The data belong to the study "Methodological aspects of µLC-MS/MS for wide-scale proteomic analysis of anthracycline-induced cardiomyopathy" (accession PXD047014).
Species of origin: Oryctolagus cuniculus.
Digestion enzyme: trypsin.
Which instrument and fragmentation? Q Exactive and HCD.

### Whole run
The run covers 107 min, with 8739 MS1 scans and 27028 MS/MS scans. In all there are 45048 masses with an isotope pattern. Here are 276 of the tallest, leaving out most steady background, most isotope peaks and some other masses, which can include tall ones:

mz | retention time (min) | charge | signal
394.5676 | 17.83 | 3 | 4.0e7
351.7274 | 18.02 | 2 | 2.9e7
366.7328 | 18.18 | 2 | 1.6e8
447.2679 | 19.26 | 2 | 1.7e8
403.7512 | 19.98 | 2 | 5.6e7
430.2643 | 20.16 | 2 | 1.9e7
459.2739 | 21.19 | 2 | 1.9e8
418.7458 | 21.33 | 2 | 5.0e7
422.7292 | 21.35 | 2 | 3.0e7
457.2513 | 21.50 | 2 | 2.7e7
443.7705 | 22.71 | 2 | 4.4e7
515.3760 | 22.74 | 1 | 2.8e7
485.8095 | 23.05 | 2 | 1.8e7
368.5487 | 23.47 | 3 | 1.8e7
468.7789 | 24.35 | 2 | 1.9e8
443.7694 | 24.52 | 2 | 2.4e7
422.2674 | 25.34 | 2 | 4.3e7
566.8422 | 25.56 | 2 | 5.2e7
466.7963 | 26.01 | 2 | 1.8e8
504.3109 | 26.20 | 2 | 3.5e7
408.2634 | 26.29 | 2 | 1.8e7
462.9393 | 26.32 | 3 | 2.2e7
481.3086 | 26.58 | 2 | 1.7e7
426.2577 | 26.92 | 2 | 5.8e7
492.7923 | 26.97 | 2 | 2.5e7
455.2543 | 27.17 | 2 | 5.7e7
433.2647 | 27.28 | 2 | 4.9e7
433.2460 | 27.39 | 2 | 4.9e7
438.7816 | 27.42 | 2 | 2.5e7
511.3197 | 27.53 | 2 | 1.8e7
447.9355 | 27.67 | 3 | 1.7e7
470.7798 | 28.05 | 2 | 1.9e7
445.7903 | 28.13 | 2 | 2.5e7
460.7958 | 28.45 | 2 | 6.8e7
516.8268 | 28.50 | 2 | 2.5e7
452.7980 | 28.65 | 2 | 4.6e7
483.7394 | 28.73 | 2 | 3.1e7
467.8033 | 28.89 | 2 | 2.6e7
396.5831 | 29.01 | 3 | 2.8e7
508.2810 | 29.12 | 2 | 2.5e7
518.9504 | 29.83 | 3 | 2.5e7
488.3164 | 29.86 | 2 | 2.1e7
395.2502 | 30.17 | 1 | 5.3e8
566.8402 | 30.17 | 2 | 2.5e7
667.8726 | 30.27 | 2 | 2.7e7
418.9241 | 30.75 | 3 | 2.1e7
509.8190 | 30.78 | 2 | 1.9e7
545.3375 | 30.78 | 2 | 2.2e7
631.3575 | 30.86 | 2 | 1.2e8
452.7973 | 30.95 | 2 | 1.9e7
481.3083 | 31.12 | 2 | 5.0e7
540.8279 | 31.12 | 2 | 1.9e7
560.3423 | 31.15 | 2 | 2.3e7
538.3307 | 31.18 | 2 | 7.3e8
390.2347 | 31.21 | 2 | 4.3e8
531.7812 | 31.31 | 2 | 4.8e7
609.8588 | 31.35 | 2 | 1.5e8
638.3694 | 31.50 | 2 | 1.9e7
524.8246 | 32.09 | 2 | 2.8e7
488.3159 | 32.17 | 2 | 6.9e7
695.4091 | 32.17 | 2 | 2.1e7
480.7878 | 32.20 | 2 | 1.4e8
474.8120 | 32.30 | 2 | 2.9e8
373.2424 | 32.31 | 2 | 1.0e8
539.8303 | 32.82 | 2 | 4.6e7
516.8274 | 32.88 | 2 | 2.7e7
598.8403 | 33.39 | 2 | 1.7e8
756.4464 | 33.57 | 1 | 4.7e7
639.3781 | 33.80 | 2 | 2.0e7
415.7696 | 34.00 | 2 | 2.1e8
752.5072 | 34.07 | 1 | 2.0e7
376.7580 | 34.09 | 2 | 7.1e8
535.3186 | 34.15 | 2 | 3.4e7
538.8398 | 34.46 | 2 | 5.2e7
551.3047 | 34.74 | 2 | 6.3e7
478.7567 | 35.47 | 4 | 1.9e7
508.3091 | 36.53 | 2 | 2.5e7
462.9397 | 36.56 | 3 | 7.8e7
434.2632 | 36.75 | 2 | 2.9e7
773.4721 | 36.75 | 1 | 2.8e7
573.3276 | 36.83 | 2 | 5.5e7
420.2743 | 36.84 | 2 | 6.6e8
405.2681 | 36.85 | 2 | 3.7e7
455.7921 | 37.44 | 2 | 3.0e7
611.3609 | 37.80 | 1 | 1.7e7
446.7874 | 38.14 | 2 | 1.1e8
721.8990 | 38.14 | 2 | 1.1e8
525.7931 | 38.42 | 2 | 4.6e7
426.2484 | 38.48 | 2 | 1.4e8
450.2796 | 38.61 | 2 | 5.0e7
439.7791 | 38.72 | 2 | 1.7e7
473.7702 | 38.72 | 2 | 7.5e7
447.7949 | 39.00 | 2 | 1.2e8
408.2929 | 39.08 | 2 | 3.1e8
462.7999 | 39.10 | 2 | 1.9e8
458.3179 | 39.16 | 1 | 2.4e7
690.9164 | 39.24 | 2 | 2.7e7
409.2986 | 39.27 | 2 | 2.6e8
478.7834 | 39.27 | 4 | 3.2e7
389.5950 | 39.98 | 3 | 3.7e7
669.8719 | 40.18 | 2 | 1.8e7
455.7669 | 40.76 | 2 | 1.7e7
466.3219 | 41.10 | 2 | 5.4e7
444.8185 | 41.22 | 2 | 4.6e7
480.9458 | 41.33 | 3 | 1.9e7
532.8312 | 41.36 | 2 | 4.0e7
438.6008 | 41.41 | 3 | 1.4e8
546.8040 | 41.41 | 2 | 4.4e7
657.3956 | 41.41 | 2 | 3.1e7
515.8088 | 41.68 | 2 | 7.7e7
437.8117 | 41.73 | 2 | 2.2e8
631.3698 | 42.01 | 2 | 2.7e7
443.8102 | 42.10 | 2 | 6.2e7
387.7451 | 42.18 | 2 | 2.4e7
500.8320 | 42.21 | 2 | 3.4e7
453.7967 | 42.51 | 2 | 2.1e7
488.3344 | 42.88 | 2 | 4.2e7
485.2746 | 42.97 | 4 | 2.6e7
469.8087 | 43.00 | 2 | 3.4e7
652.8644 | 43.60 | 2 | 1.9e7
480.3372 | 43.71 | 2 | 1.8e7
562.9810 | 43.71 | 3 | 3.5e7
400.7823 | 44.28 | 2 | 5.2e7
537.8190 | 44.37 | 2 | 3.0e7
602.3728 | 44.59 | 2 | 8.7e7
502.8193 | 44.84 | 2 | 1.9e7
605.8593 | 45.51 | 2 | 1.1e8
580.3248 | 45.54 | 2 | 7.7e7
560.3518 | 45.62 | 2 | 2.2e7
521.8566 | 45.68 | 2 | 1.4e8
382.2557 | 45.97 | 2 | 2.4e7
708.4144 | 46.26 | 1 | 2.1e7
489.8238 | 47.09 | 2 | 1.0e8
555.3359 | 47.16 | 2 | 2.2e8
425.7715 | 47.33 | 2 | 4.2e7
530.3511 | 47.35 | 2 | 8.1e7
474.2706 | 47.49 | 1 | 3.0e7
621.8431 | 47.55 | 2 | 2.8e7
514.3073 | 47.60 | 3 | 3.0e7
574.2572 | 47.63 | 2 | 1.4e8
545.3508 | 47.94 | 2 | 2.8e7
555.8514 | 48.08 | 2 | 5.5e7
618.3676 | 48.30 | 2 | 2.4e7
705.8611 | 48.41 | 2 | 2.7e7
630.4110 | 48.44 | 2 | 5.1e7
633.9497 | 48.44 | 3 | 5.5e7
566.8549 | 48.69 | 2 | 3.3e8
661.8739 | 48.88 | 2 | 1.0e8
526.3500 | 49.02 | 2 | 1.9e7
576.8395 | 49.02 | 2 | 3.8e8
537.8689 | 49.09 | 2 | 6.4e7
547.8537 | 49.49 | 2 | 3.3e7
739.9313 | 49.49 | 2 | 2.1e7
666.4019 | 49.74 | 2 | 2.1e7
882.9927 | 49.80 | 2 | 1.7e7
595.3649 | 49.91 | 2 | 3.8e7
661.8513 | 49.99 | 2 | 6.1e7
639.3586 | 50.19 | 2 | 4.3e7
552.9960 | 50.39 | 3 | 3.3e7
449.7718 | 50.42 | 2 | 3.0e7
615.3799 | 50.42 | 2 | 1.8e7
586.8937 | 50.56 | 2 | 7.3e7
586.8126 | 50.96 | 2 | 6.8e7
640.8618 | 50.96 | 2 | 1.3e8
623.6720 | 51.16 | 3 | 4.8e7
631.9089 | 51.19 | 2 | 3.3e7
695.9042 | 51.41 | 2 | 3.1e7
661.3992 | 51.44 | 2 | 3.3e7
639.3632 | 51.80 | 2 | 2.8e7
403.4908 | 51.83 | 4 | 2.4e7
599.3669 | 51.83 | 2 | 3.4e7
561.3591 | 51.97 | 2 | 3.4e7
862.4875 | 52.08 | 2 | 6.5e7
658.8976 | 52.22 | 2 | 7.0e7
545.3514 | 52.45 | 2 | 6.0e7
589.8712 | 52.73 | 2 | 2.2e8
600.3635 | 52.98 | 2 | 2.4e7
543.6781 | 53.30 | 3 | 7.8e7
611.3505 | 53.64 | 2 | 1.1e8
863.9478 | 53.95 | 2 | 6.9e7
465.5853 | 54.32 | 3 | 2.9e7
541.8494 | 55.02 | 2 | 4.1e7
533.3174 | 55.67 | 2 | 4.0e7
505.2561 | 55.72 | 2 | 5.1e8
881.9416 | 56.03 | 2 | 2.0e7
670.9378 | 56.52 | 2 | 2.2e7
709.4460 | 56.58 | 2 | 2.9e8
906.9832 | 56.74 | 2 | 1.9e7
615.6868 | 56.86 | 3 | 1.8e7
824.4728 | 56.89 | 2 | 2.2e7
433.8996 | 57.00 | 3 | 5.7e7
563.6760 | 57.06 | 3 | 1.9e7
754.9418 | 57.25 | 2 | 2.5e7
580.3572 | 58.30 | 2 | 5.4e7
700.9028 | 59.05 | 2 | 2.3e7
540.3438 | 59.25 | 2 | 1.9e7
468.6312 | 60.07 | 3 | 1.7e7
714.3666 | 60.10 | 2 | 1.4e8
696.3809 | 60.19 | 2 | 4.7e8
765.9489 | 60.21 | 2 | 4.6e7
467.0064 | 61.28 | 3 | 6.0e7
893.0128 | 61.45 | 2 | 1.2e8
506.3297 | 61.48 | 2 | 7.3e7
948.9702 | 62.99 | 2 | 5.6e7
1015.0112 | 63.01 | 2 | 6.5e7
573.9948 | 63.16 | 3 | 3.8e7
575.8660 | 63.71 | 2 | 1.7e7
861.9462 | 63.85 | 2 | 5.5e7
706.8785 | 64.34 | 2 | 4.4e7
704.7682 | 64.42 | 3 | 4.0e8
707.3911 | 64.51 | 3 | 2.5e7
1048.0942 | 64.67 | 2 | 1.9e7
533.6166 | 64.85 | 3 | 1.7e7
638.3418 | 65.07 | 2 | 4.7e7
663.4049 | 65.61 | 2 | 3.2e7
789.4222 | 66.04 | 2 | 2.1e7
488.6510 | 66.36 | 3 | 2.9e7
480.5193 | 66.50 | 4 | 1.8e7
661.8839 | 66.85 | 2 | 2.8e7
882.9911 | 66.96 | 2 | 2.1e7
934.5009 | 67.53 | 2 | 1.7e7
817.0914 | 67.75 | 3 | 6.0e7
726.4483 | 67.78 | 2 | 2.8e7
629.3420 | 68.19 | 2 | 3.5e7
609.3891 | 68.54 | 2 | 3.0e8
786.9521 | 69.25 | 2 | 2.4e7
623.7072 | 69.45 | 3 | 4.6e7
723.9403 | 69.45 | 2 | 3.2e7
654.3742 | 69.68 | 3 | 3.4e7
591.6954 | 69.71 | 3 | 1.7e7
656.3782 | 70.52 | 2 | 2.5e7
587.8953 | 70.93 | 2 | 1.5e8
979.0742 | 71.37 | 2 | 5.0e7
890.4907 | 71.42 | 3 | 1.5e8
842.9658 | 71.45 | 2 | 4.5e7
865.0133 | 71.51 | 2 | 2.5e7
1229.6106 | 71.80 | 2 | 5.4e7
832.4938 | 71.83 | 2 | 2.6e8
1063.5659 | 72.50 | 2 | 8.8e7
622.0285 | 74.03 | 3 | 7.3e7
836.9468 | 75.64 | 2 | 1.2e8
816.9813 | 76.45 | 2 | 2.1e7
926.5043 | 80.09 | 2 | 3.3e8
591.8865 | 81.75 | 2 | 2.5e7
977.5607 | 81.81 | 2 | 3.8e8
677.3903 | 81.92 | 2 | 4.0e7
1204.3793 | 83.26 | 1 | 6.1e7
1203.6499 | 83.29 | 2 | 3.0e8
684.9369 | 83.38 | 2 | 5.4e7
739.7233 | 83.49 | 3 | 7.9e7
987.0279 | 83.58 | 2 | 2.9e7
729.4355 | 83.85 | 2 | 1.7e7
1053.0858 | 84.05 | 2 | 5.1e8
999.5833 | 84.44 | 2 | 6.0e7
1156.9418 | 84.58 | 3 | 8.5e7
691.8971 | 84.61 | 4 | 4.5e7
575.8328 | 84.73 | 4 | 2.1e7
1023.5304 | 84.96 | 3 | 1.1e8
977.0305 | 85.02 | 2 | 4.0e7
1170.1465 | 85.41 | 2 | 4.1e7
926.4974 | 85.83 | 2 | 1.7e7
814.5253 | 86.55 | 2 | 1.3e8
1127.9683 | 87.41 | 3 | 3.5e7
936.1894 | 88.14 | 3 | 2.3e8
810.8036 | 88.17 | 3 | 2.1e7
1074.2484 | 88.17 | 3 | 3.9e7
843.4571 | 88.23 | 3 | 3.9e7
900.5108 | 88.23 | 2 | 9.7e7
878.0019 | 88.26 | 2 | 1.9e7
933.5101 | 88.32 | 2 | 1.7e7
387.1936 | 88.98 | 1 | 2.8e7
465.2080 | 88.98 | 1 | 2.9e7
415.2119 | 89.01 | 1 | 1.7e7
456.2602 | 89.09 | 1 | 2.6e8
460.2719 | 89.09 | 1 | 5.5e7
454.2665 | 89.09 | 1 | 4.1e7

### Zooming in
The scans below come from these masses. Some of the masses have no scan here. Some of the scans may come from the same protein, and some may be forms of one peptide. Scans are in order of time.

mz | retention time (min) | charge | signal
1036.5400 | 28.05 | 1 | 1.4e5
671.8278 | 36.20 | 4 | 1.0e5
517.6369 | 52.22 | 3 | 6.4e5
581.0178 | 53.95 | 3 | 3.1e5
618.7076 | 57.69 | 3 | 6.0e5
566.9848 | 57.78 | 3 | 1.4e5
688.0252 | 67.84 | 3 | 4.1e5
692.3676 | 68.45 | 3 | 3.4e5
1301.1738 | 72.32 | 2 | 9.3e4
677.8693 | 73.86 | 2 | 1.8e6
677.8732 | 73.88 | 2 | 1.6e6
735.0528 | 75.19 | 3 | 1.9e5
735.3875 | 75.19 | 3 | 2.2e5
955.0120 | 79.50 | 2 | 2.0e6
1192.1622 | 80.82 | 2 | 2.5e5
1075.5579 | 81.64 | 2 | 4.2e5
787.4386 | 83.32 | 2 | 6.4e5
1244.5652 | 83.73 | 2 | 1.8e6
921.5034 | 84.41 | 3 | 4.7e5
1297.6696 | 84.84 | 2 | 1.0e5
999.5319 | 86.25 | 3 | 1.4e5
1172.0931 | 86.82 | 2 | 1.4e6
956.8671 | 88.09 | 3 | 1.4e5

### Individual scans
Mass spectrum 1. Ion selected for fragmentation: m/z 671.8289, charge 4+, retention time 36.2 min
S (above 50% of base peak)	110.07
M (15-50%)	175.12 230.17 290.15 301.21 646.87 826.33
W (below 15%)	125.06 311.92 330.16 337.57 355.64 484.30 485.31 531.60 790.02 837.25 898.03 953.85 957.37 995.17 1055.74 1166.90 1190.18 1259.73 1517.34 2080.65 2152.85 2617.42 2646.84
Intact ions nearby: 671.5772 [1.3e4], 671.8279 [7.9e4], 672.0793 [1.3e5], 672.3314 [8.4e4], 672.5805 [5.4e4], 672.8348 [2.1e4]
Ions assigned: 175.12 = y1, 290.15 = y2, 826.33 = y8, 957.37 = y9, 301.21 = b1, 484.30 = b5^2, 646.87 = b10^2, 110.07 = imm H, 230.17 = whole tag
Potential peptides:
1. [+229.1629]-APK[+229.1629]PDGPGGGPGGSHMGGSYGDDR (0.90)

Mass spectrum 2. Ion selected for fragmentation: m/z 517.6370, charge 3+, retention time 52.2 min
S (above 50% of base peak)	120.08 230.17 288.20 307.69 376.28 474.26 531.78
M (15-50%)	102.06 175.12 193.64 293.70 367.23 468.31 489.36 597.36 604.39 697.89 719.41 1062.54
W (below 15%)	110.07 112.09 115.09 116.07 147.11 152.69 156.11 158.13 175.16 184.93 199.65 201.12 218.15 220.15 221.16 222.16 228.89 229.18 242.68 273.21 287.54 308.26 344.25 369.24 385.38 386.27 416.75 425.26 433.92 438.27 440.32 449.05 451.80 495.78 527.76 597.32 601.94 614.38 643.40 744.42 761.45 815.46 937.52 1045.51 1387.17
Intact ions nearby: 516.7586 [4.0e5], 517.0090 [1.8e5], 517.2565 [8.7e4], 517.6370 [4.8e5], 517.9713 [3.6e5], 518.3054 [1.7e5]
Ions assigned: 376.28 = y1, 489.36 = y2, 604.39 = y3, 719.41 = y4, 937.52 = y6, 386.27 = b1, 193.64 = b1^2, 614.38 = b3, 307.69 = b3^2, 761.45 = b4, 416.75 = b5^2, 474.26 = b6^2, 1062.54 = b7, 531.78 = b7^2, 468.31 = b2-17, 597.36 = b3-17, 744.42 = b4-17, 815.46 = b5-17, 1045.51 = b7-17, 102.06 = imm E, 112.09 = imm R-17, 120.08 = imm F, 230.17 = whole tag
Potential peptides:
1. [+229.1629]-RVEFADDIK[+229.1629] (0.99)

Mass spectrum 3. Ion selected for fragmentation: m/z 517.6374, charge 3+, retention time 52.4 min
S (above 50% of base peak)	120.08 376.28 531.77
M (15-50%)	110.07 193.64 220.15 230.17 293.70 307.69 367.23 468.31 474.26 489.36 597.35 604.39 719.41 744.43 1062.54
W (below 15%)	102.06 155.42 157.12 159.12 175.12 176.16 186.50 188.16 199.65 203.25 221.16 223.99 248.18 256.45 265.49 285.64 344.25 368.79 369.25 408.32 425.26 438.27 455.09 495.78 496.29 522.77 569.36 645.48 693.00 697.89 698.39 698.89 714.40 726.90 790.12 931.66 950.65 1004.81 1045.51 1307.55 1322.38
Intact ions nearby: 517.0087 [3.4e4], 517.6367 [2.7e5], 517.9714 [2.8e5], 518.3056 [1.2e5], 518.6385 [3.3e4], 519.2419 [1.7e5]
Same precursor as scan 2 and at about the same time. The peaks in common include scan 2's b3^2, b6^2, b7, b7^2, y1, y2, y3 and y4.
Ions assigned: 376.28 = y1, 489.36 = y2, 604.39 = y3, 719.41 = y4, 193.64 = b1^2, 307.69 = b3^2, 474.26 = b6^2, 1062.54 = b7, 531.77 = b7^2, 468.31 = b2-17, 597.35 = b3-17, 744.43 = b4-17, 1045.51 = b7-17, 522.77 = b7-18^2, 102.06 = imm E, 120.08 = imm F, 230.17 = whole tag
Potential peptides:
1. [+229.1629]-RVEFADDIK[+229.1629] (0.99)

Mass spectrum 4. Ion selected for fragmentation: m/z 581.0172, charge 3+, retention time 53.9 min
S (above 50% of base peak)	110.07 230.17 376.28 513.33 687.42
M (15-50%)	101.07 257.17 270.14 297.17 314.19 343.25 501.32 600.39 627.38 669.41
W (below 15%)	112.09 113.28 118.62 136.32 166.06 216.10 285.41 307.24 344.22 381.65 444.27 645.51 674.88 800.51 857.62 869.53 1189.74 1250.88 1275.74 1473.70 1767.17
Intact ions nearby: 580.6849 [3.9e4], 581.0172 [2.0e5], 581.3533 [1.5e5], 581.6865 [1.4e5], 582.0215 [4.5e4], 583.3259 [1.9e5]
Ions assigned: 376.28 = y1, 513.33 = y2, 257.17 = y2^2, 627.38 = y3, 314.19 = y3^2, 343.25 = b1, 501.32 = b3, 600.39 = b4, 687.42 = b5, 800.51 = b6, 669.41 = b5-18, 869.53 = b7-18, 674.88 = b11-17^2, 216.10 = internal-SQ, 101.07 = imm Q, 110.07 = imm H, 230.17 = whole tag
Potential peptides:
1. [+229.1629]-LTGVSISQVNHK[+229.1629] (0.99)

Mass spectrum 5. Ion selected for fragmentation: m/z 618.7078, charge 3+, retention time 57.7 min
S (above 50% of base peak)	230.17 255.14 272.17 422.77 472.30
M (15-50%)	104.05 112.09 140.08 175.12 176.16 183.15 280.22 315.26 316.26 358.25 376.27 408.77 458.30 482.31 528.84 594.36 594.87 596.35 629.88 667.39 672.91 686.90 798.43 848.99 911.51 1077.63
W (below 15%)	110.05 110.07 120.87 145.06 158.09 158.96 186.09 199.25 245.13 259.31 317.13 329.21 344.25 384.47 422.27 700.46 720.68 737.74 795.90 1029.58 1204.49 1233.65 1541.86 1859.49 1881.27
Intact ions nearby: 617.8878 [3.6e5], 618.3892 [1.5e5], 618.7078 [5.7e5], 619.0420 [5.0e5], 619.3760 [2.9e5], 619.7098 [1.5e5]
Ions assigned: 175.12 = y1, 272.17 = y2, 482.31 = y4, 596.35 = y5, 667.39 = y6, 798.43 = y7, 911.51 = y8, 358.25 = b2^2, 422.77 = b3^2, 472.30 = b4^2, 528.84 = b5^2, 594.36 = b6^2, 629.88 = b7^2, 686.90 = b8^2, 158.09 = y1-17, 255.14 = y2-17, 186.09 = internal-AN, 245.13 = internal-LM, 317.13 = internal-MAN, 104.05 = imm M, 112.09 = imm R-17, 230.17 = whole tag, 594.87 = b6^2 13C
Potential peptides:
1. [+229.1629]-K[+229.1629]QEVLMANPIPR (0.99)

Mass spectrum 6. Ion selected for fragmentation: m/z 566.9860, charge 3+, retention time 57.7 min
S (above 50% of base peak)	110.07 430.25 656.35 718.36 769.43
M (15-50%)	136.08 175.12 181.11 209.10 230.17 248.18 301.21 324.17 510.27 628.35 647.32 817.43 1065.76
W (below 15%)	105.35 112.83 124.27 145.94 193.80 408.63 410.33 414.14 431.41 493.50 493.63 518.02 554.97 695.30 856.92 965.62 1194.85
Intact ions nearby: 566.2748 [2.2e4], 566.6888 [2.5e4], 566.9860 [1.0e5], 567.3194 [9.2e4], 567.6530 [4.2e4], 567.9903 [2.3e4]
Ions assigned: 175.12 = y1, 510.27 = y4, 647.32 = y5, 324.17 = y5^2, 718.36 = y6, 817.43 = y7, 301.21 = b1, 430.25 = b2, 656.35 = b4, 769.43 = b5, 628.35 = a4, 181.11 = internal-AH-28, 209.10 = internal-AH, 110.07 = imm H, 136.08 = imm Y, 230.17 = whole tag
Potential peptides:
1. [+229.1629]-AEPELLVAHAYTR (0.99)

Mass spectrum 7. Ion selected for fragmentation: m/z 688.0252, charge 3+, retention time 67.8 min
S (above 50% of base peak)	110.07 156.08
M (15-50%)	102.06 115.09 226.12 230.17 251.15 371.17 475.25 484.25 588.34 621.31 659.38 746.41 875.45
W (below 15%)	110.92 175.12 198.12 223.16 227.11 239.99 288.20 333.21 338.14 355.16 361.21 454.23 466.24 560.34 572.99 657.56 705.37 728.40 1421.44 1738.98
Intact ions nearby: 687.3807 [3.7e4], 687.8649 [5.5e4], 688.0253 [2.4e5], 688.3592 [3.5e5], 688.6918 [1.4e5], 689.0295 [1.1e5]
Ions assigned: 156.08 = y1, 227.11 = y2, 371.17 = y4, 484.25 = y5, 621.31 = y6, 361.21 = b1, 475.25 = b2, 588.34 = b3, 659.38 = b4, 746.41 = b5, 875.45 = b6, 466.24 = y5-18, 728.40 = b5-18, 333.21 = a1, 560.34 = a3, 198.12 = internal-PQ-28, 223.16 = internal-LH-28, 226.12 = internal-PQ, 251.15 = internal-LH, 355.16 = internal-EPQ, 454.23 = internal-PQEV, 102.06 = imm E, 110.07 = imm H, 230.17 = whole tag
Potential peptides:
1. [+229.1629]-MNLASEPQEVLHIGSAH (0.99)

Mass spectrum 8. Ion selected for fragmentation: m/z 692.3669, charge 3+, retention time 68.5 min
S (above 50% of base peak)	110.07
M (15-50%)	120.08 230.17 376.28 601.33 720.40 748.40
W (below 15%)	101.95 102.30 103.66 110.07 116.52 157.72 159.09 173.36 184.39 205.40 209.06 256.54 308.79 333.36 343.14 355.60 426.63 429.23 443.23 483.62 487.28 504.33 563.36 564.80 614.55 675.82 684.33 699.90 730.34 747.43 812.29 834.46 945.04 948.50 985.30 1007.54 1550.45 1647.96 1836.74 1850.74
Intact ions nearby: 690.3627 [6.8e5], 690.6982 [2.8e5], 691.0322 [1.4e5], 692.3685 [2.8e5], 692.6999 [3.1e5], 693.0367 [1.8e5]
Ions assigned: 376.28 = y1, 504.33 = y2, 747.43 = y4, 834.46 = y5, 948.50 = y6, 487.28 = b2, 601.33 = b3, 748.40 = b4, 443.23 = b5^2, 684.33 = b10-18^2, 720.40 = a4, 110.07 = imm H, 120.08 = imm F, 159.09 = imm W, 230.17 = whole tag
Potential peptides:
1. [+229.1629]-WANFHLENSGWQK[+229.1629] (0.99)

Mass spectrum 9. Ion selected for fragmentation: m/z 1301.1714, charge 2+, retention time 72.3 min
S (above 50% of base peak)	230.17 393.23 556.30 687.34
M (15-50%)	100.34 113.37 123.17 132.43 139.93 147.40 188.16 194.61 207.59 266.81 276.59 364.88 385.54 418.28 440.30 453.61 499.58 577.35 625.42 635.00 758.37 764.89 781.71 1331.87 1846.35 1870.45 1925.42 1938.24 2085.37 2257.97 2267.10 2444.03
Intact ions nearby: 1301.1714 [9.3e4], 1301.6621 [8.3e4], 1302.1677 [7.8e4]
Ions assigned: 577.35 = y3, 393.23 = b1, 556.30 = b2, 687.34 = b3, 758.37 = b4, 230.17 = whole tag
Potential peptides:
1. [+229.1629]-YYMASPELDIQEVNAANSK[+229.1629] (0.90)

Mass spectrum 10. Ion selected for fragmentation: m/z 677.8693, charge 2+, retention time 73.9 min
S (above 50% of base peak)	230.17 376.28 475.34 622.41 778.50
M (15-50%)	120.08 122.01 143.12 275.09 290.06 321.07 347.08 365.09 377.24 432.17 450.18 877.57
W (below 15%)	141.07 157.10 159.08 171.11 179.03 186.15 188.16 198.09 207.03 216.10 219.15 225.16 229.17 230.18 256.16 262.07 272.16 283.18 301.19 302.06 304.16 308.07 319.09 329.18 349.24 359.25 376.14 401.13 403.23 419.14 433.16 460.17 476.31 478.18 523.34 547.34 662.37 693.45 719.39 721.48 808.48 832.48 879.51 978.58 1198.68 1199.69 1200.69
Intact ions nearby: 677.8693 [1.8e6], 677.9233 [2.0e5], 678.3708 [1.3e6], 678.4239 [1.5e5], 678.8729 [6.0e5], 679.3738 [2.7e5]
Ions assigned: 376.28 = y1, 475.34 = y2, 622.41 = y3, 721.48 = y4, 778.50 = y5, 877.57 = y6, 207.03 = b2, 308.07 = b3, 365.09 = b4, 478.18 = b5, 359.25 = y1-17, 290.06 = b3-18, 347.08 = b4-18, 460.17 = b5-18, 122.01 = a1, 179.03 = a2, 450.18 = a5, 141.07 = internal-GT-18, 143.12 = internal-GI-28, 157.10 = internal-VG, 159.08 = internal-GT, 171.11 = internal-GI, 198.09 = internal-GTG-18, 216.10 = internal-GTG, 256.16 = internal-VGV, 272.16 = internal-TGI, 304.16 = internal-GVF, 329.18 = internal-GTGI, 403.23 = internal-VGVF, 120.08 = imm F, 230.17 = whole tag
Potential peptides:
1. C[+45.9877]GTGIVGVFVK[+229.1629] (0.90)

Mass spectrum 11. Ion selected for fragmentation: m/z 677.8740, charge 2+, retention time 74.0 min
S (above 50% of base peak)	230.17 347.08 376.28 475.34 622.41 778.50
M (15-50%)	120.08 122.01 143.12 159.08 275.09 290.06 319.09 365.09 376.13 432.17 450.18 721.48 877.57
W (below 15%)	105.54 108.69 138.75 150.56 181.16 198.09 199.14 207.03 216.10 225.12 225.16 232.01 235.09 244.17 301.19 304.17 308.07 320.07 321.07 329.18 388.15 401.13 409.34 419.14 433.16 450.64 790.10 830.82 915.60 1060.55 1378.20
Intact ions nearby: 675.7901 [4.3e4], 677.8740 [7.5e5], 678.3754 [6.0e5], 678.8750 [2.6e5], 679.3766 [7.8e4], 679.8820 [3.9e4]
The same precursor as scan 10 and at about the same time. The peaks in common include that scan's b3, b4, y1, y2, y3, y4, y5 and y6.
Ions assigned: 376.28 = y1, 475.34 = y2, 622.41 = y3, 721.48 = y4, 778.50 = y5, 877.57 = y6, 207.03 = b2, 308.07 = b3, 365.09 = b4, 290.06 = b3-18, 347.08 = b4-18, 122.01 = a1, 159.08 = internal-GT, 198.09 = internal-GTG-18, 216.10 = internal-GTG, 304.17 = internal-GVF, 329.18 = internal-GTGI, 120.08 = imm F, 230.17 = whole tag
Potential peptides:
1. C[+45.9877]GTGIVGVFVK[+229.1629] (0.99)

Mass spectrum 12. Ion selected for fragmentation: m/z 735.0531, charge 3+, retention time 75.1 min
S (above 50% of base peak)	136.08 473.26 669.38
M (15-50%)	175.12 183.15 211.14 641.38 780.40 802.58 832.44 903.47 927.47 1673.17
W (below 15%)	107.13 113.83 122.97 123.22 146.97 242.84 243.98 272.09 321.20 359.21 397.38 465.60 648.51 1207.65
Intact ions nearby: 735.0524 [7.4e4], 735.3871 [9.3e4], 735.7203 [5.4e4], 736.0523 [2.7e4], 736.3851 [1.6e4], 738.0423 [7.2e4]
Ions assigned: 175.12 = y1, 780.40 = y6, 927.47 = y7, 359.21 = b1, 473.26 = b2, 669.38 = b4, 832.44 = b5, 903.47 = b6, 641.38 = a4, 183.15 = internal-PL-28, 211.14 = internal-PL, 136.08 = imm Y
Potential peptides:
1. [+229.1629]-ENPVYAPLYFPEELHR (0.99)

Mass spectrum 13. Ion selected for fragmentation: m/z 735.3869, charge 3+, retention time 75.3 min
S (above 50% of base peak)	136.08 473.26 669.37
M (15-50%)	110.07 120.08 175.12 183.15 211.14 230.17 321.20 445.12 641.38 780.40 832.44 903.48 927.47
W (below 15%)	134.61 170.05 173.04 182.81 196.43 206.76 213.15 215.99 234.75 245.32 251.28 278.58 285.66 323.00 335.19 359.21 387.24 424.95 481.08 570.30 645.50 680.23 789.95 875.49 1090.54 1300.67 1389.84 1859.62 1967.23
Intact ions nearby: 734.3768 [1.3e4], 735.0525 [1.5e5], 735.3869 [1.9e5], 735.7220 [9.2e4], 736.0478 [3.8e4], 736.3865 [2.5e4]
Ions assigned: 175.12 = y1, 780.40 = y6, 927.47 = y7, 1090.54 = y8, 1300.67 = y10, 359.21 = b1, 473.26 = b2, 570.30 = b3, 669.37 = b4, 832.44 = b5, 903.48 = b6, 641.38 = a4, 875.49 = a6, 183.15 = internal-PL-28, 211.14 = internal-PL, 110.07 = imm H, 120.08 = imm F, 136.08 = imm Y, 230.17 = whole tag
Potential peptides:
1. [+229.1629]-ENPVYAPLYFPEELHR selected as M+1 (0.99)

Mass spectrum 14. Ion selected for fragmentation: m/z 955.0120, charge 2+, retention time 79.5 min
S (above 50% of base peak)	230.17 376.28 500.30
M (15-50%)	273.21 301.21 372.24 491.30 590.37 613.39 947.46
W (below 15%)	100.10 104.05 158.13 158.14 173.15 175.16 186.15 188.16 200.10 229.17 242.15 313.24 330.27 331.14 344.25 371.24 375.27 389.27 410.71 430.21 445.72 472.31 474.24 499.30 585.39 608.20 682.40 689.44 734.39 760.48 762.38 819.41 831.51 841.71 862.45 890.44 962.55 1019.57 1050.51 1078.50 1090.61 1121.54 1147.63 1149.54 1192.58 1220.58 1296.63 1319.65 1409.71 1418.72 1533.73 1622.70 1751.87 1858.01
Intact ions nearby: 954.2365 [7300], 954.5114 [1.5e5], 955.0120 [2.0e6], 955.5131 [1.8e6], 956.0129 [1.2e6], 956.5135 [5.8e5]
Ions assigned: 376.28 = y1, 491.30 = y2, 590.37 = y3, 689.44 = y4, 760.48 = y5, 831.51 = y6, 962.55 = y7, 1019.57 = y8, 1090.61 = y9, 1147.63 = y10, 1296.63 = y11, 1409.71 = y12, 301.21 = b1, 372.24 = b2, 500.30 = b3, 613.39 = b4, 762.38 = b5, 819.41 = b6, 890.44 = b7, 947.46 = b8, 1078.50 = b9, 1149.54 = b10, 1220.58 = b11, 1319.65 = b12, 1418.72 = b13, 273.21 = a1, 344.25 = a2, 472.31 = a3, 585.39 = a4, 734.39 = a5, 862.45 = a7, 1050.51 = a9, 1121.54 = a10, 1192.58 = a11, 200.10 = internal-AQ, 242.15 = internal-QL, 331.14 = internal-AGMA, 104.05 = imm M, 230.17 = whole tag
Potential peptides:
1. [+229.1629]-AAQLC[+45.9877]GAGMAAVVDK[+229.1629] (0.99)

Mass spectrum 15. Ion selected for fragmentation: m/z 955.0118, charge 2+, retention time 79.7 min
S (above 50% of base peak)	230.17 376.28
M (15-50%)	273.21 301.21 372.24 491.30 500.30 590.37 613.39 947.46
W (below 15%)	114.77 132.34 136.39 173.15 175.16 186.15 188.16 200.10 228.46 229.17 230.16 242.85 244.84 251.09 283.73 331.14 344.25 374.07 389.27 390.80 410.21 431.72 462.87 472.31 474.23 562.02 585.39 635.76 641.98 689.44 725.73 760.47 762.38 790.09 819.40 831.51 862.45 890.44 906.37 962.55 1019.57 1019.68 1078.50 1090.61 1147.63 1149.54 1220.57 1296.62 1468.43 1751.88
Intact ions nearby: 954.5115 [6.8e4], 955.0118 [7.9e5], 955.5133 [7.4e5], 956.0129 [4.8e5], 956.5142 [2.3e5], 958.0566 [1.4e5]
The same precursor as scan 14 and at about the same time. Recurring here: that scan's y4, y5, y6, y7, y8, y9, y10 and y11.
Ions assigned: 376.28 = y1, 491.30 = y2, 590.37 = y3, 689.44 = y4, 760.47 = y5, 831.51 = y6, 962.55 = y7, 1019.57 = y8, 1090.61 = y9, 1147.63 = y10, 1296.62 = y11, 301.21 = b1, 372.24 = b2, 500.30 = b3, 613.39 = b4, 762.38 = b5, 819.40 = b6, 890.44 = b7, 947.46 = b8, 1078.50 = b9, 1149.54 = b10, 1220.57 = b11, 273.21 = a1, 344.25 = a2, 472.31 = a3, 585.39 = a4, 862.45 = a7, 200.10 = internal-AQ, 331.14 = internal-AGMA, 230.17 = whole tag
Potential peptides:
1. [+229.1629]-AAQLC[+45.9877]GAGMAAVVDK[+229.1629] (0.99)

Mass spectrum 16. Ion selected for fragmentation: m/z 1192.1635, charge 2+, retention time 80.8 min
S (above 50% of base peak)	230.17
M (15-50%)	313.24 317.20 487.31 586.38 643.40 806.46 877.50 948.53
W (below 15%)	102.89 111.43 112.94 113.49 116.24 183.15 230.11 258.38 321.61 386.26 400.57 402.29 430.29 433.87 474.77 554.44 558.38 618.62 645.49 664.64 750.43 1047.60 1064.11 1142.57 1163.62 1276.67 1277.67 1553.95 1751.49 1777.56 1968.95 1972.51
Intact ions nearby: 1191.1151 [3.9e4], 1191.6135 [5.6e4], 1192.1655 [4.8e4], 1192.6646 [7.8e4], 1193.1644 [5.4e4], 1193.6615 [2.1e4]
Ions assigned: 230.11 = y2, 750.43 = y4, 317.20 = b1, 430.29 = b2, 487.31 = b3, 586.38 = b4, 643.40 = b5, 806.46 = b6, 877.50 = b7, 948.53 = b8, 1047.60 = b9, 1276.67 = b11, 402.29 = a2, 558.38 = a4, 230.17 = whole tag, 1277.67 = b11 13C
Potential peptides:
1. [+229.1629]-SLGVGYAAVDNPIFYK[+229.1629]PN (0.99)

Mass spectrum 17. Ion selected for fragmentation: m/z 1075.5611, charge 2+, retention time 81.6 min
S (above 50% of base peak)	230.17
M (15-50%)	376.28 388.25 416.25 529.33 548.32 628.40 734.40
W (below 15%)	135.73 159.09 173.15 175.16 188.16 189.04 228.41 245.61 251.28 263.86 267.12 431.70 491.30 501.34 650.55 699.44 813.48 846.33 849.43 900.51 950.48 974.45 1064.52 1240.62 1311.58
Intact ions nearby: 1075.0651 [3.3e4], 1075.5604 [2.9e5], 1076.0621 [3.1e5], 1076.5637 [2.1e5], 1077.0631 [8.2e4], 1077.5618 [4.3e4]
Ions assigned: 376.28 = y1, 491.30 = y2, 548.32 = y3, 734.40 = y4, 849.43 = y5, 950.48 = y6, 1064.52 = y7, 416.25 = b1, 529.33 = b2, 628.40 = b3, 699.44 = b4, 813.48 = b5, 900.51 = b6, 388.25 = a1, 501.34 = a2, 159.09 = imm W, 230.17 = whole tag
Potential peptides:
1. [+229.1629]-WLVANSWNTDWGDK[+229.1629] (0.99)

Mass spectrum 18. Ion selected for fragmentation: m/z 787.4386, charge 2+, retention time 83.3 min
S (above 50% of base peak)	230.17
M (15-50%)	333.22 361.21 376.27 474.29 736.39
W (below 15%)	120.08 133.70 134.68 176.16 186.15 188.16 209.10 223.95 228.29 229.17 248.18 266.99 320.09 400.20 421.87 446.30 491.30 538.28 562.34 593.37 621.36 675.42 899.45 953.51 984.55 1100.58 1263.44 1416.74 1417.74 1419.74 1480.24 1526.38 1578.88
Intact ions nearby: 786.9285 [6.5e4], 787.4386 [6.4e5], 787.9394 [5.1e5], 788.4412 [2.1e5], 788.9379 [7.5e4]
Ions assigned: 376.27 = y1, 491.30 = y2, 562.34 = y3, 675.42 = y4, 953.51 = y6, 1100.58 = y7, 361.21 = b1, 474.29 = b2, 621.36 = b3, 736.39 = b4, 899.45 = b5, 333.22 = a1, 446.30 = a2, 593.37 = a3, 120.08 = imm F, 230.17 = whole tag
Potential peptides:
1. [+229.1629]-MLFDYLADK[+229.1629] (0.99)

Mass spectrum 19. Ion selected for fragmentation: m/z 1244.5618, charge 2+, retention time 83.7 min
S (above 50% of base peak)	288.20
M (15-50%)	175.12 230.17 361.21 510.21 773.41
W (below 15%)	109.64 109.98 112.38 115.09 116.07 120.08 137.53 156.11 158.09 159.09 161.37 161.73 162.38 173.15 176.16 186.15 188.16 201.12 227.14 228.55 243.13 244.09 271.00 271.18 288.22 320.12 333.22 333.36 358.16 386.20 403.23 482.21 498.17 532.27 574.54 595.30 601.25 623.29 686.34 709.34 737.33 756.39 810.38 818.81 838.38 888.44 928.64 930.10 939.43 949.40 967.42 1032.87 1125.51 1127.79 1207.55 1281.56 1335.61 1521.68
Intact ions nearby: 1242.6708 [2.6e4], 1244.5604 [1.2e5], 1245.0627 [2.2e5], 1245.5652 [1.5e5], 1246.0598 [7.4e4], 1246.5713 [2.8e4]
Ions assigned: 175.12 = y1, 288.20 = y2, 403.23 = y3, 532.27 = y4, 773.41 = y7, 888.44 = y8, 1207.55 = y11, 1335.61 = y13, 1521.68 = y14, 361.21 = b1, 510.21 = b2, 623.29 = b3, 737.33 = b4, 838.38 = b5, 967.42 = b6, 1281.56 = b9, 158.09 = y1-17, 271.18 = y2-17, 386.20 = y3-17, 756.39 = y7-17, 949.40 = b6-18, 333.22 = a1, 482.21 = a2, 595.30 = a3, 709.34 = a4, 939.43 = a6, 243.13 = internal-LE, 244.09 = internal-DGA, 320.12 = internal-FGD, 358.16 = internal-LED, 120.08 = imm F, 159.09 = imm W, 230.17 = whole tag
Potential peptides:
1. [+229.1629]-MC[+45.9877]INTEWGAFGDDGALEDIR (0.99)

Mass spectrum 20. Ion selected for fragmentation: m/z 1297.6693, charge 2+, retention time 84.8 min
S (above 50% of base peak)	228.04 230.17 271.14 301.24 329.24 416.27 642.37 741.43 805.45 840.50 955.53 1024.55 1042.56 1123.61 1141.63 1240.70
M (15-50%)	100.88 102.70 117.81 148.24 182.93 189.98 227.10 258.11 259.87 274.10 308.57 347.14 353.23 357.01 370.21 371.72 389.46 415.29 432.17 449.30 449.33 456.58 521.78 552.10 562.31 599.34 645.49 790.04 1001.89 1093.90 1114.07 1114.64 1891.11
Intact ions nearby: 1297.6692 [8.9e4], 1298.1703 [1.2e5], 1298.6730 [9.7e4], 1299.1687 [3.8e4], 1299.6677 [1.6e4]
Ions assigned: 329.24 = b1, 416.27 = b2, 642.37 = b4, 741.43 = b5, 840.50 = b6, 955.53 = b7, 1042.56 = b8, 1141.63 = b9, 1240.70 = b10, 1024.55 = b8-18, 301.24 = a1, 258.11 = internal-ADA, 271.14 = internal-VGN, 274.10 = internal-SAD, 347.14 = internal-MQS, 370.21 = internal-VVGN, 230.17 = whole tag
Potential peptides:
1. [+229.1629]-VSPEVVDSVVVGNVMQSSADAIY (0.90)

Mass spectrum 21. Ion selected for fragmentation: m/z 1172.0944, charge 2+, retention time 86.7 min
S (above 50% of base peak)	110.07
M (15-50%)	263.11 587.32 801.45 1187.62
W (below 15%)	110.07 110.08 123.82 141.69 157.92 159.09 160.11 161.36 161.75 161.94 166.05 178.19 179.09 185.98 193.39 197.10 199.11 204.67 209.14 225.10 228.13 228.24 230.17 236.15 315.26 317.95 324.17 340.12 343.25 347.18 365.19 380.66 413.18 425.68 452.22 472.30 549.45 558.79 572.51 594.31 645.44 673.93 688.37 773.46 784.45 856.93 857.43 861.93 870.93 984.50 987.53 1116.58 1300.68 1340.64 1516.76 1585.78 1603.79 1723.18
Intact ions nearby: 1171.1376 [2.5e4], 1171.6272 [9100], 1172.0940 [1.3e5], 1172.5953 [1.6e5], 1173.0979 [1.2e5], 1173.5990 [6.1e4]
Ions assigned: 166.05 = y1, 263.11 = y2, 343.25 = b1, 472.30 = b2, 587.32 = b3, 688.37 = b4, 801.45 = b5, 987.53 = b6, 1116.58 = b7, 1187.62 = b8, 1300.68 = b9, 1516.76 = b11, 1603.79 = b12, 870.93 = b13^2, 984.50 = b15^2, 199.11 = y2-64, 1585.78 = b12-18, 861.93 = b13-18^2, 315.26 = a1, 773.46 = a5, 197.10 = internal-SH-28, 225.10 = internal-SH, 228.13 = internal-VQ, 324.17 = internal-SHV, 340.12 = internal-DSH, 365.19 = internal-HVQ, 452.22 = internal-SHVQ, 110.07 = imm H, 159.09 = imm W, 230.17 = whole tag
Potential peptides:
1. [+229.1629]-LEDTLWEALTDSHVQIPM[+15.9949] (0.55)
2. [+229.1629]-LEDTLWEALTDSHVQIP[+15.9949]M (0.45)
These differ only in where the modification sits.

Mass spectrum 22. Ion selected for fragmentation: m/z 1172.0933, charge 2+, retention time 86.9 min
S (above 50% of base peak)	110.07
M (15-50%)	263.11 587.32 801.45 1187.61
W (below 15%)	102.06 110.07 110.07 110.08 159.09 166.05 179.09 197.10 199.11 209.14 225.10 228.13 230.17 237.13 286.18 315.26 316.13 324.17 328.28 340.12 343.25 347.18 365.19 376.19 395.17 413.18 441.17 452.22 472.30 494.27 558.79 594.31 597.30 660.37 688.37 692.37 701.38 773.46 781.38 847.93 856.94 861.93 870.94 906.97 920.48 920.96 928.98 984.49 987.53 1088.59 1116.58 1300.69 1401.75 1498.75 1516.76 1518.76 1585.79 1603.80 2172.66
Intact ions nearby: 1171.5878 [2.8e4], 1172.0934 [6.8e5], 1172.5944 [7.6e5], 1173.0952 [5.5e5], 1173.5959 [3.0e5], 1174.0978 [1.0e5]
Ions assigned: 166.05 = y1, 263.11 = y2, 376.19 = y3, 343.25 = b1, 472.30 = b2, 587.32 = b3, 688.37 = b4, 801.45 = b5, 987.53 = b6, 1116.58 = b7, 1187.61 = b8, 1300.69 = b9, 1401.75 = b10, 1516.76 = b11, 1603.80 = b12, 870.94 = b13^2, 920.48 = b14^2, 984.49 = b15^2, 199.11 = y2-64, 1585.79 = b12-18, 861.93 = b13-18^2, 315.26 = a1, 660.37 = a4, 773.46 = a5, 1088.59 = a7, 197.10 = internal-SH-28, 209.14 = internal-HV-28, 225.10 = internal-SH, 228.13 = internal-VQ, 237.13 = internal-HV, 286.18 = internal-ALT, 316.13 = internal-WE, 324.17 = internal-SHV, 340.12 = internal-DSH, 365.19 = internal-HVQ, 441.17 = internal-TDSH, 452.22 = internal-SHVQ, 102.06 = imm E, 110.07 = imm H, 159.09 = imm W, 230.17 = whole tag
Potential peptides:
1. [+229.1629]-LEDTLWEALTDSHVQIPM[+15.9949] (0.65)
2. [+229.1629]-LEDTLWEALTDSHVQIP[+15.9949]M (0.30)
These differ only in where the modification sits.

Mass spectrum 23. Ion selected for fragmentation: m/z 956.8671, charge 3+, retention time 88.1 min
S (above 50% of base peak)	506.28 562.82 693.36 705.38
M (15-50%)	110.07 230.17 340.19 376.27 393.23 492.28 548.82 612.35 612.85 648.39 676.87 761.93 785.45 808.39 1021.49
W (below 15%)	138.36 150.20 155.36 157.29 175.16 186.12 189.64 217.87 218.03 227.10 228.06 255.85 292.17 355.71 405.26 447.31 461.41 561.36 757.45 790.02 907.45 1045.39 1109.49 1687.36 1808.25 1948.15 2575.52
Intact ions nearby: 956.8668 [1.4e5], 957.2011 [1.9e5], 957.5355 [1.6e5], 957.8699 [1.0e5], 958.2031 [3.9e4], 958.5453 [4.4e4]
Ions assigned: 376.27 = y1, 447.31 = y2, 693.36 = y4, 808.39 = y5, 907.45 = y6, 1021.49 = y7, 561.36 = b3, 648.39 = b4, 785.45 = b5, 393.23 = b5^2, 506.28 = b7^2, 562.82 = b8^2, 612.35 = b9^2, 676.87 = b10^2, 705.38 = b11^2, 761.93 = b12^2, 757.45 = a5, 227.10 = internal-PE, 340.19 = internal-PEL, 110.07 = imm H, 230.17 = whole tag, 612.85 = b9^2 13C
Potential peptides:
1. [+229.1629]-FALSHPELVEGLVLINVDPC[+45.9877]AK[+229.1629] (0.99)

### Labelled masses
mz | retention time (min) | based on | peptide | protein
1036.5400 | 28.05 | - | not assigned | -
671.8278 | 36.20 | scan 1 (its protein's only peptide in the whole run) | [+229.1629]-APK[+229.1629]PDGPGGGPGGSHMGGSYGDDR | FUS (rests on one peptide)
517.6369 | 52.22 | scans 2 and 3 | [+229.1629]-RVEFADDIK[+229.1629] | CTSB
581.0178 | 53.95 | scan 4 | [+229.1629]-LTGVSISQVNHK[+229.1629] | FLOT1
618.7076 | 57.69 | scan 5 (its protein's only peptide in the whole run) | [+229.1629]-K[+229.1629]QEVLMANPIPR | DHRS7C (rests on one peptide)
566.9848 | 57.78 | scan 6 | [+229.1629]-AEPELLVAHAYTR | HMOX1
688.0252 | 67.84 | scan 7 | [+229.1629]-MNLASEPQEVLHIGSAH | PDLIM1
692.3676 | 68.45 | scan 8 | [+229.1629]-WANFHLENSGWQK[+229.1629] | PLS3
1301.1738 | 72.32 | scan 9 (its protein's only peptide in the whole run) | [+229.1629]-YYMASPELDIQEVNAANSK[+229.1629] | PDK2 (rests on one peptide)
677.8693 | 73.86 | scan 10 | C[+45.9877]GTGIVGVFVK[+229.1629] | PDLIM1
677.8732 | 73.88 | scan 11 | C[+45.9877]GTGIVGVFVK[+229.1629] | PDLIM1
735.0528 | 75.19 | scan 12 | [+229.1629]-ENPVYAPLYFPEELHR | HMOX1
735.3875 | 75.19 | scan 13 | [+229.1629]-ENPVYAPLYFPEELHR selected as M+1 | HMOX1
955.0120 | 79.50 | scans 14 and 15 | [+229.1629]-AAQLC[+45.9877]GAGMAAVVDK[+229.1629] | HK1
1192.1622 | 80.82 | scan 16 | [+229.1629]-SLGVGYAAVDNPIFYK[+229.1629]PN | NNT
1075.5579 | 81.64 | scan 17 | [+229.1629]-WLVANSWNTDWGDK[+229.1629] | CTSB
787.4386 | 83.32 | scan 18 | [+229.1629]-MLFDYLADK[+229.1629] | EIF3E
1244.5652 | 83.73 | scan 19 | [+229.1629]-MC[+45.9877]INTEWGAFGDDGALEDIR | HK1
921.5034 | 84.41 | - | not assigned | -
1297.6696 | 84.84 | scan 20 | [+229.1629]-VSPEVVDSVVVGNVMQSSADAIY | ACAA2
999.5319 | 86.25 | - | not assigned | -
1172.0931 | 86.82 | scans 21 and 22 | [+229.1629]-LEDTLWEALTDSHVQIPM[+15.9949] (site uncertain) | ACAA2
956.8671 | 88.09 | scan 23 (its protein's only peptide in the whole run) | [+229.1629]-FALSHPELVEGLVLINVDPC[+45.9877]AK[+229.1629] | NDRG3 (rests on one peptide)

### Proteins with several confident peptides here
- Scans 2, 3 and 17: 2 peptides of Cathepsin B (CTSB, A0A5F9C4V2). These scans cover residues 134-142 and 357-370 of its 402 residues.
- Scans 6, 12 and 13: 2 peptides of Heme oxygenase 1 (HMOX1, G1SZP6). These scans cover residues 70-85 and 124-136 of its 288 residues.
- Scans 7, 10 and 11: 2 peptides of PDZ and LIM domain 1 (PDLIM1, G1T5T8). These scans cover residues 104-120 and 264-274 of its 330 residues.
- Scans 14, 15 and 19: 2 peptides of hexokinase (HK1, G1SRI8). These scans cover residues 259-278 and 834-848 of its 921 residues.
- Scans 20, 21 and 22: 2 peptides of Acetyl-CoA acyltransferase 2 (ACAA2, A0A5F9C1N1). These scans cover residues 46-68 and 144-161 of its 397 residues.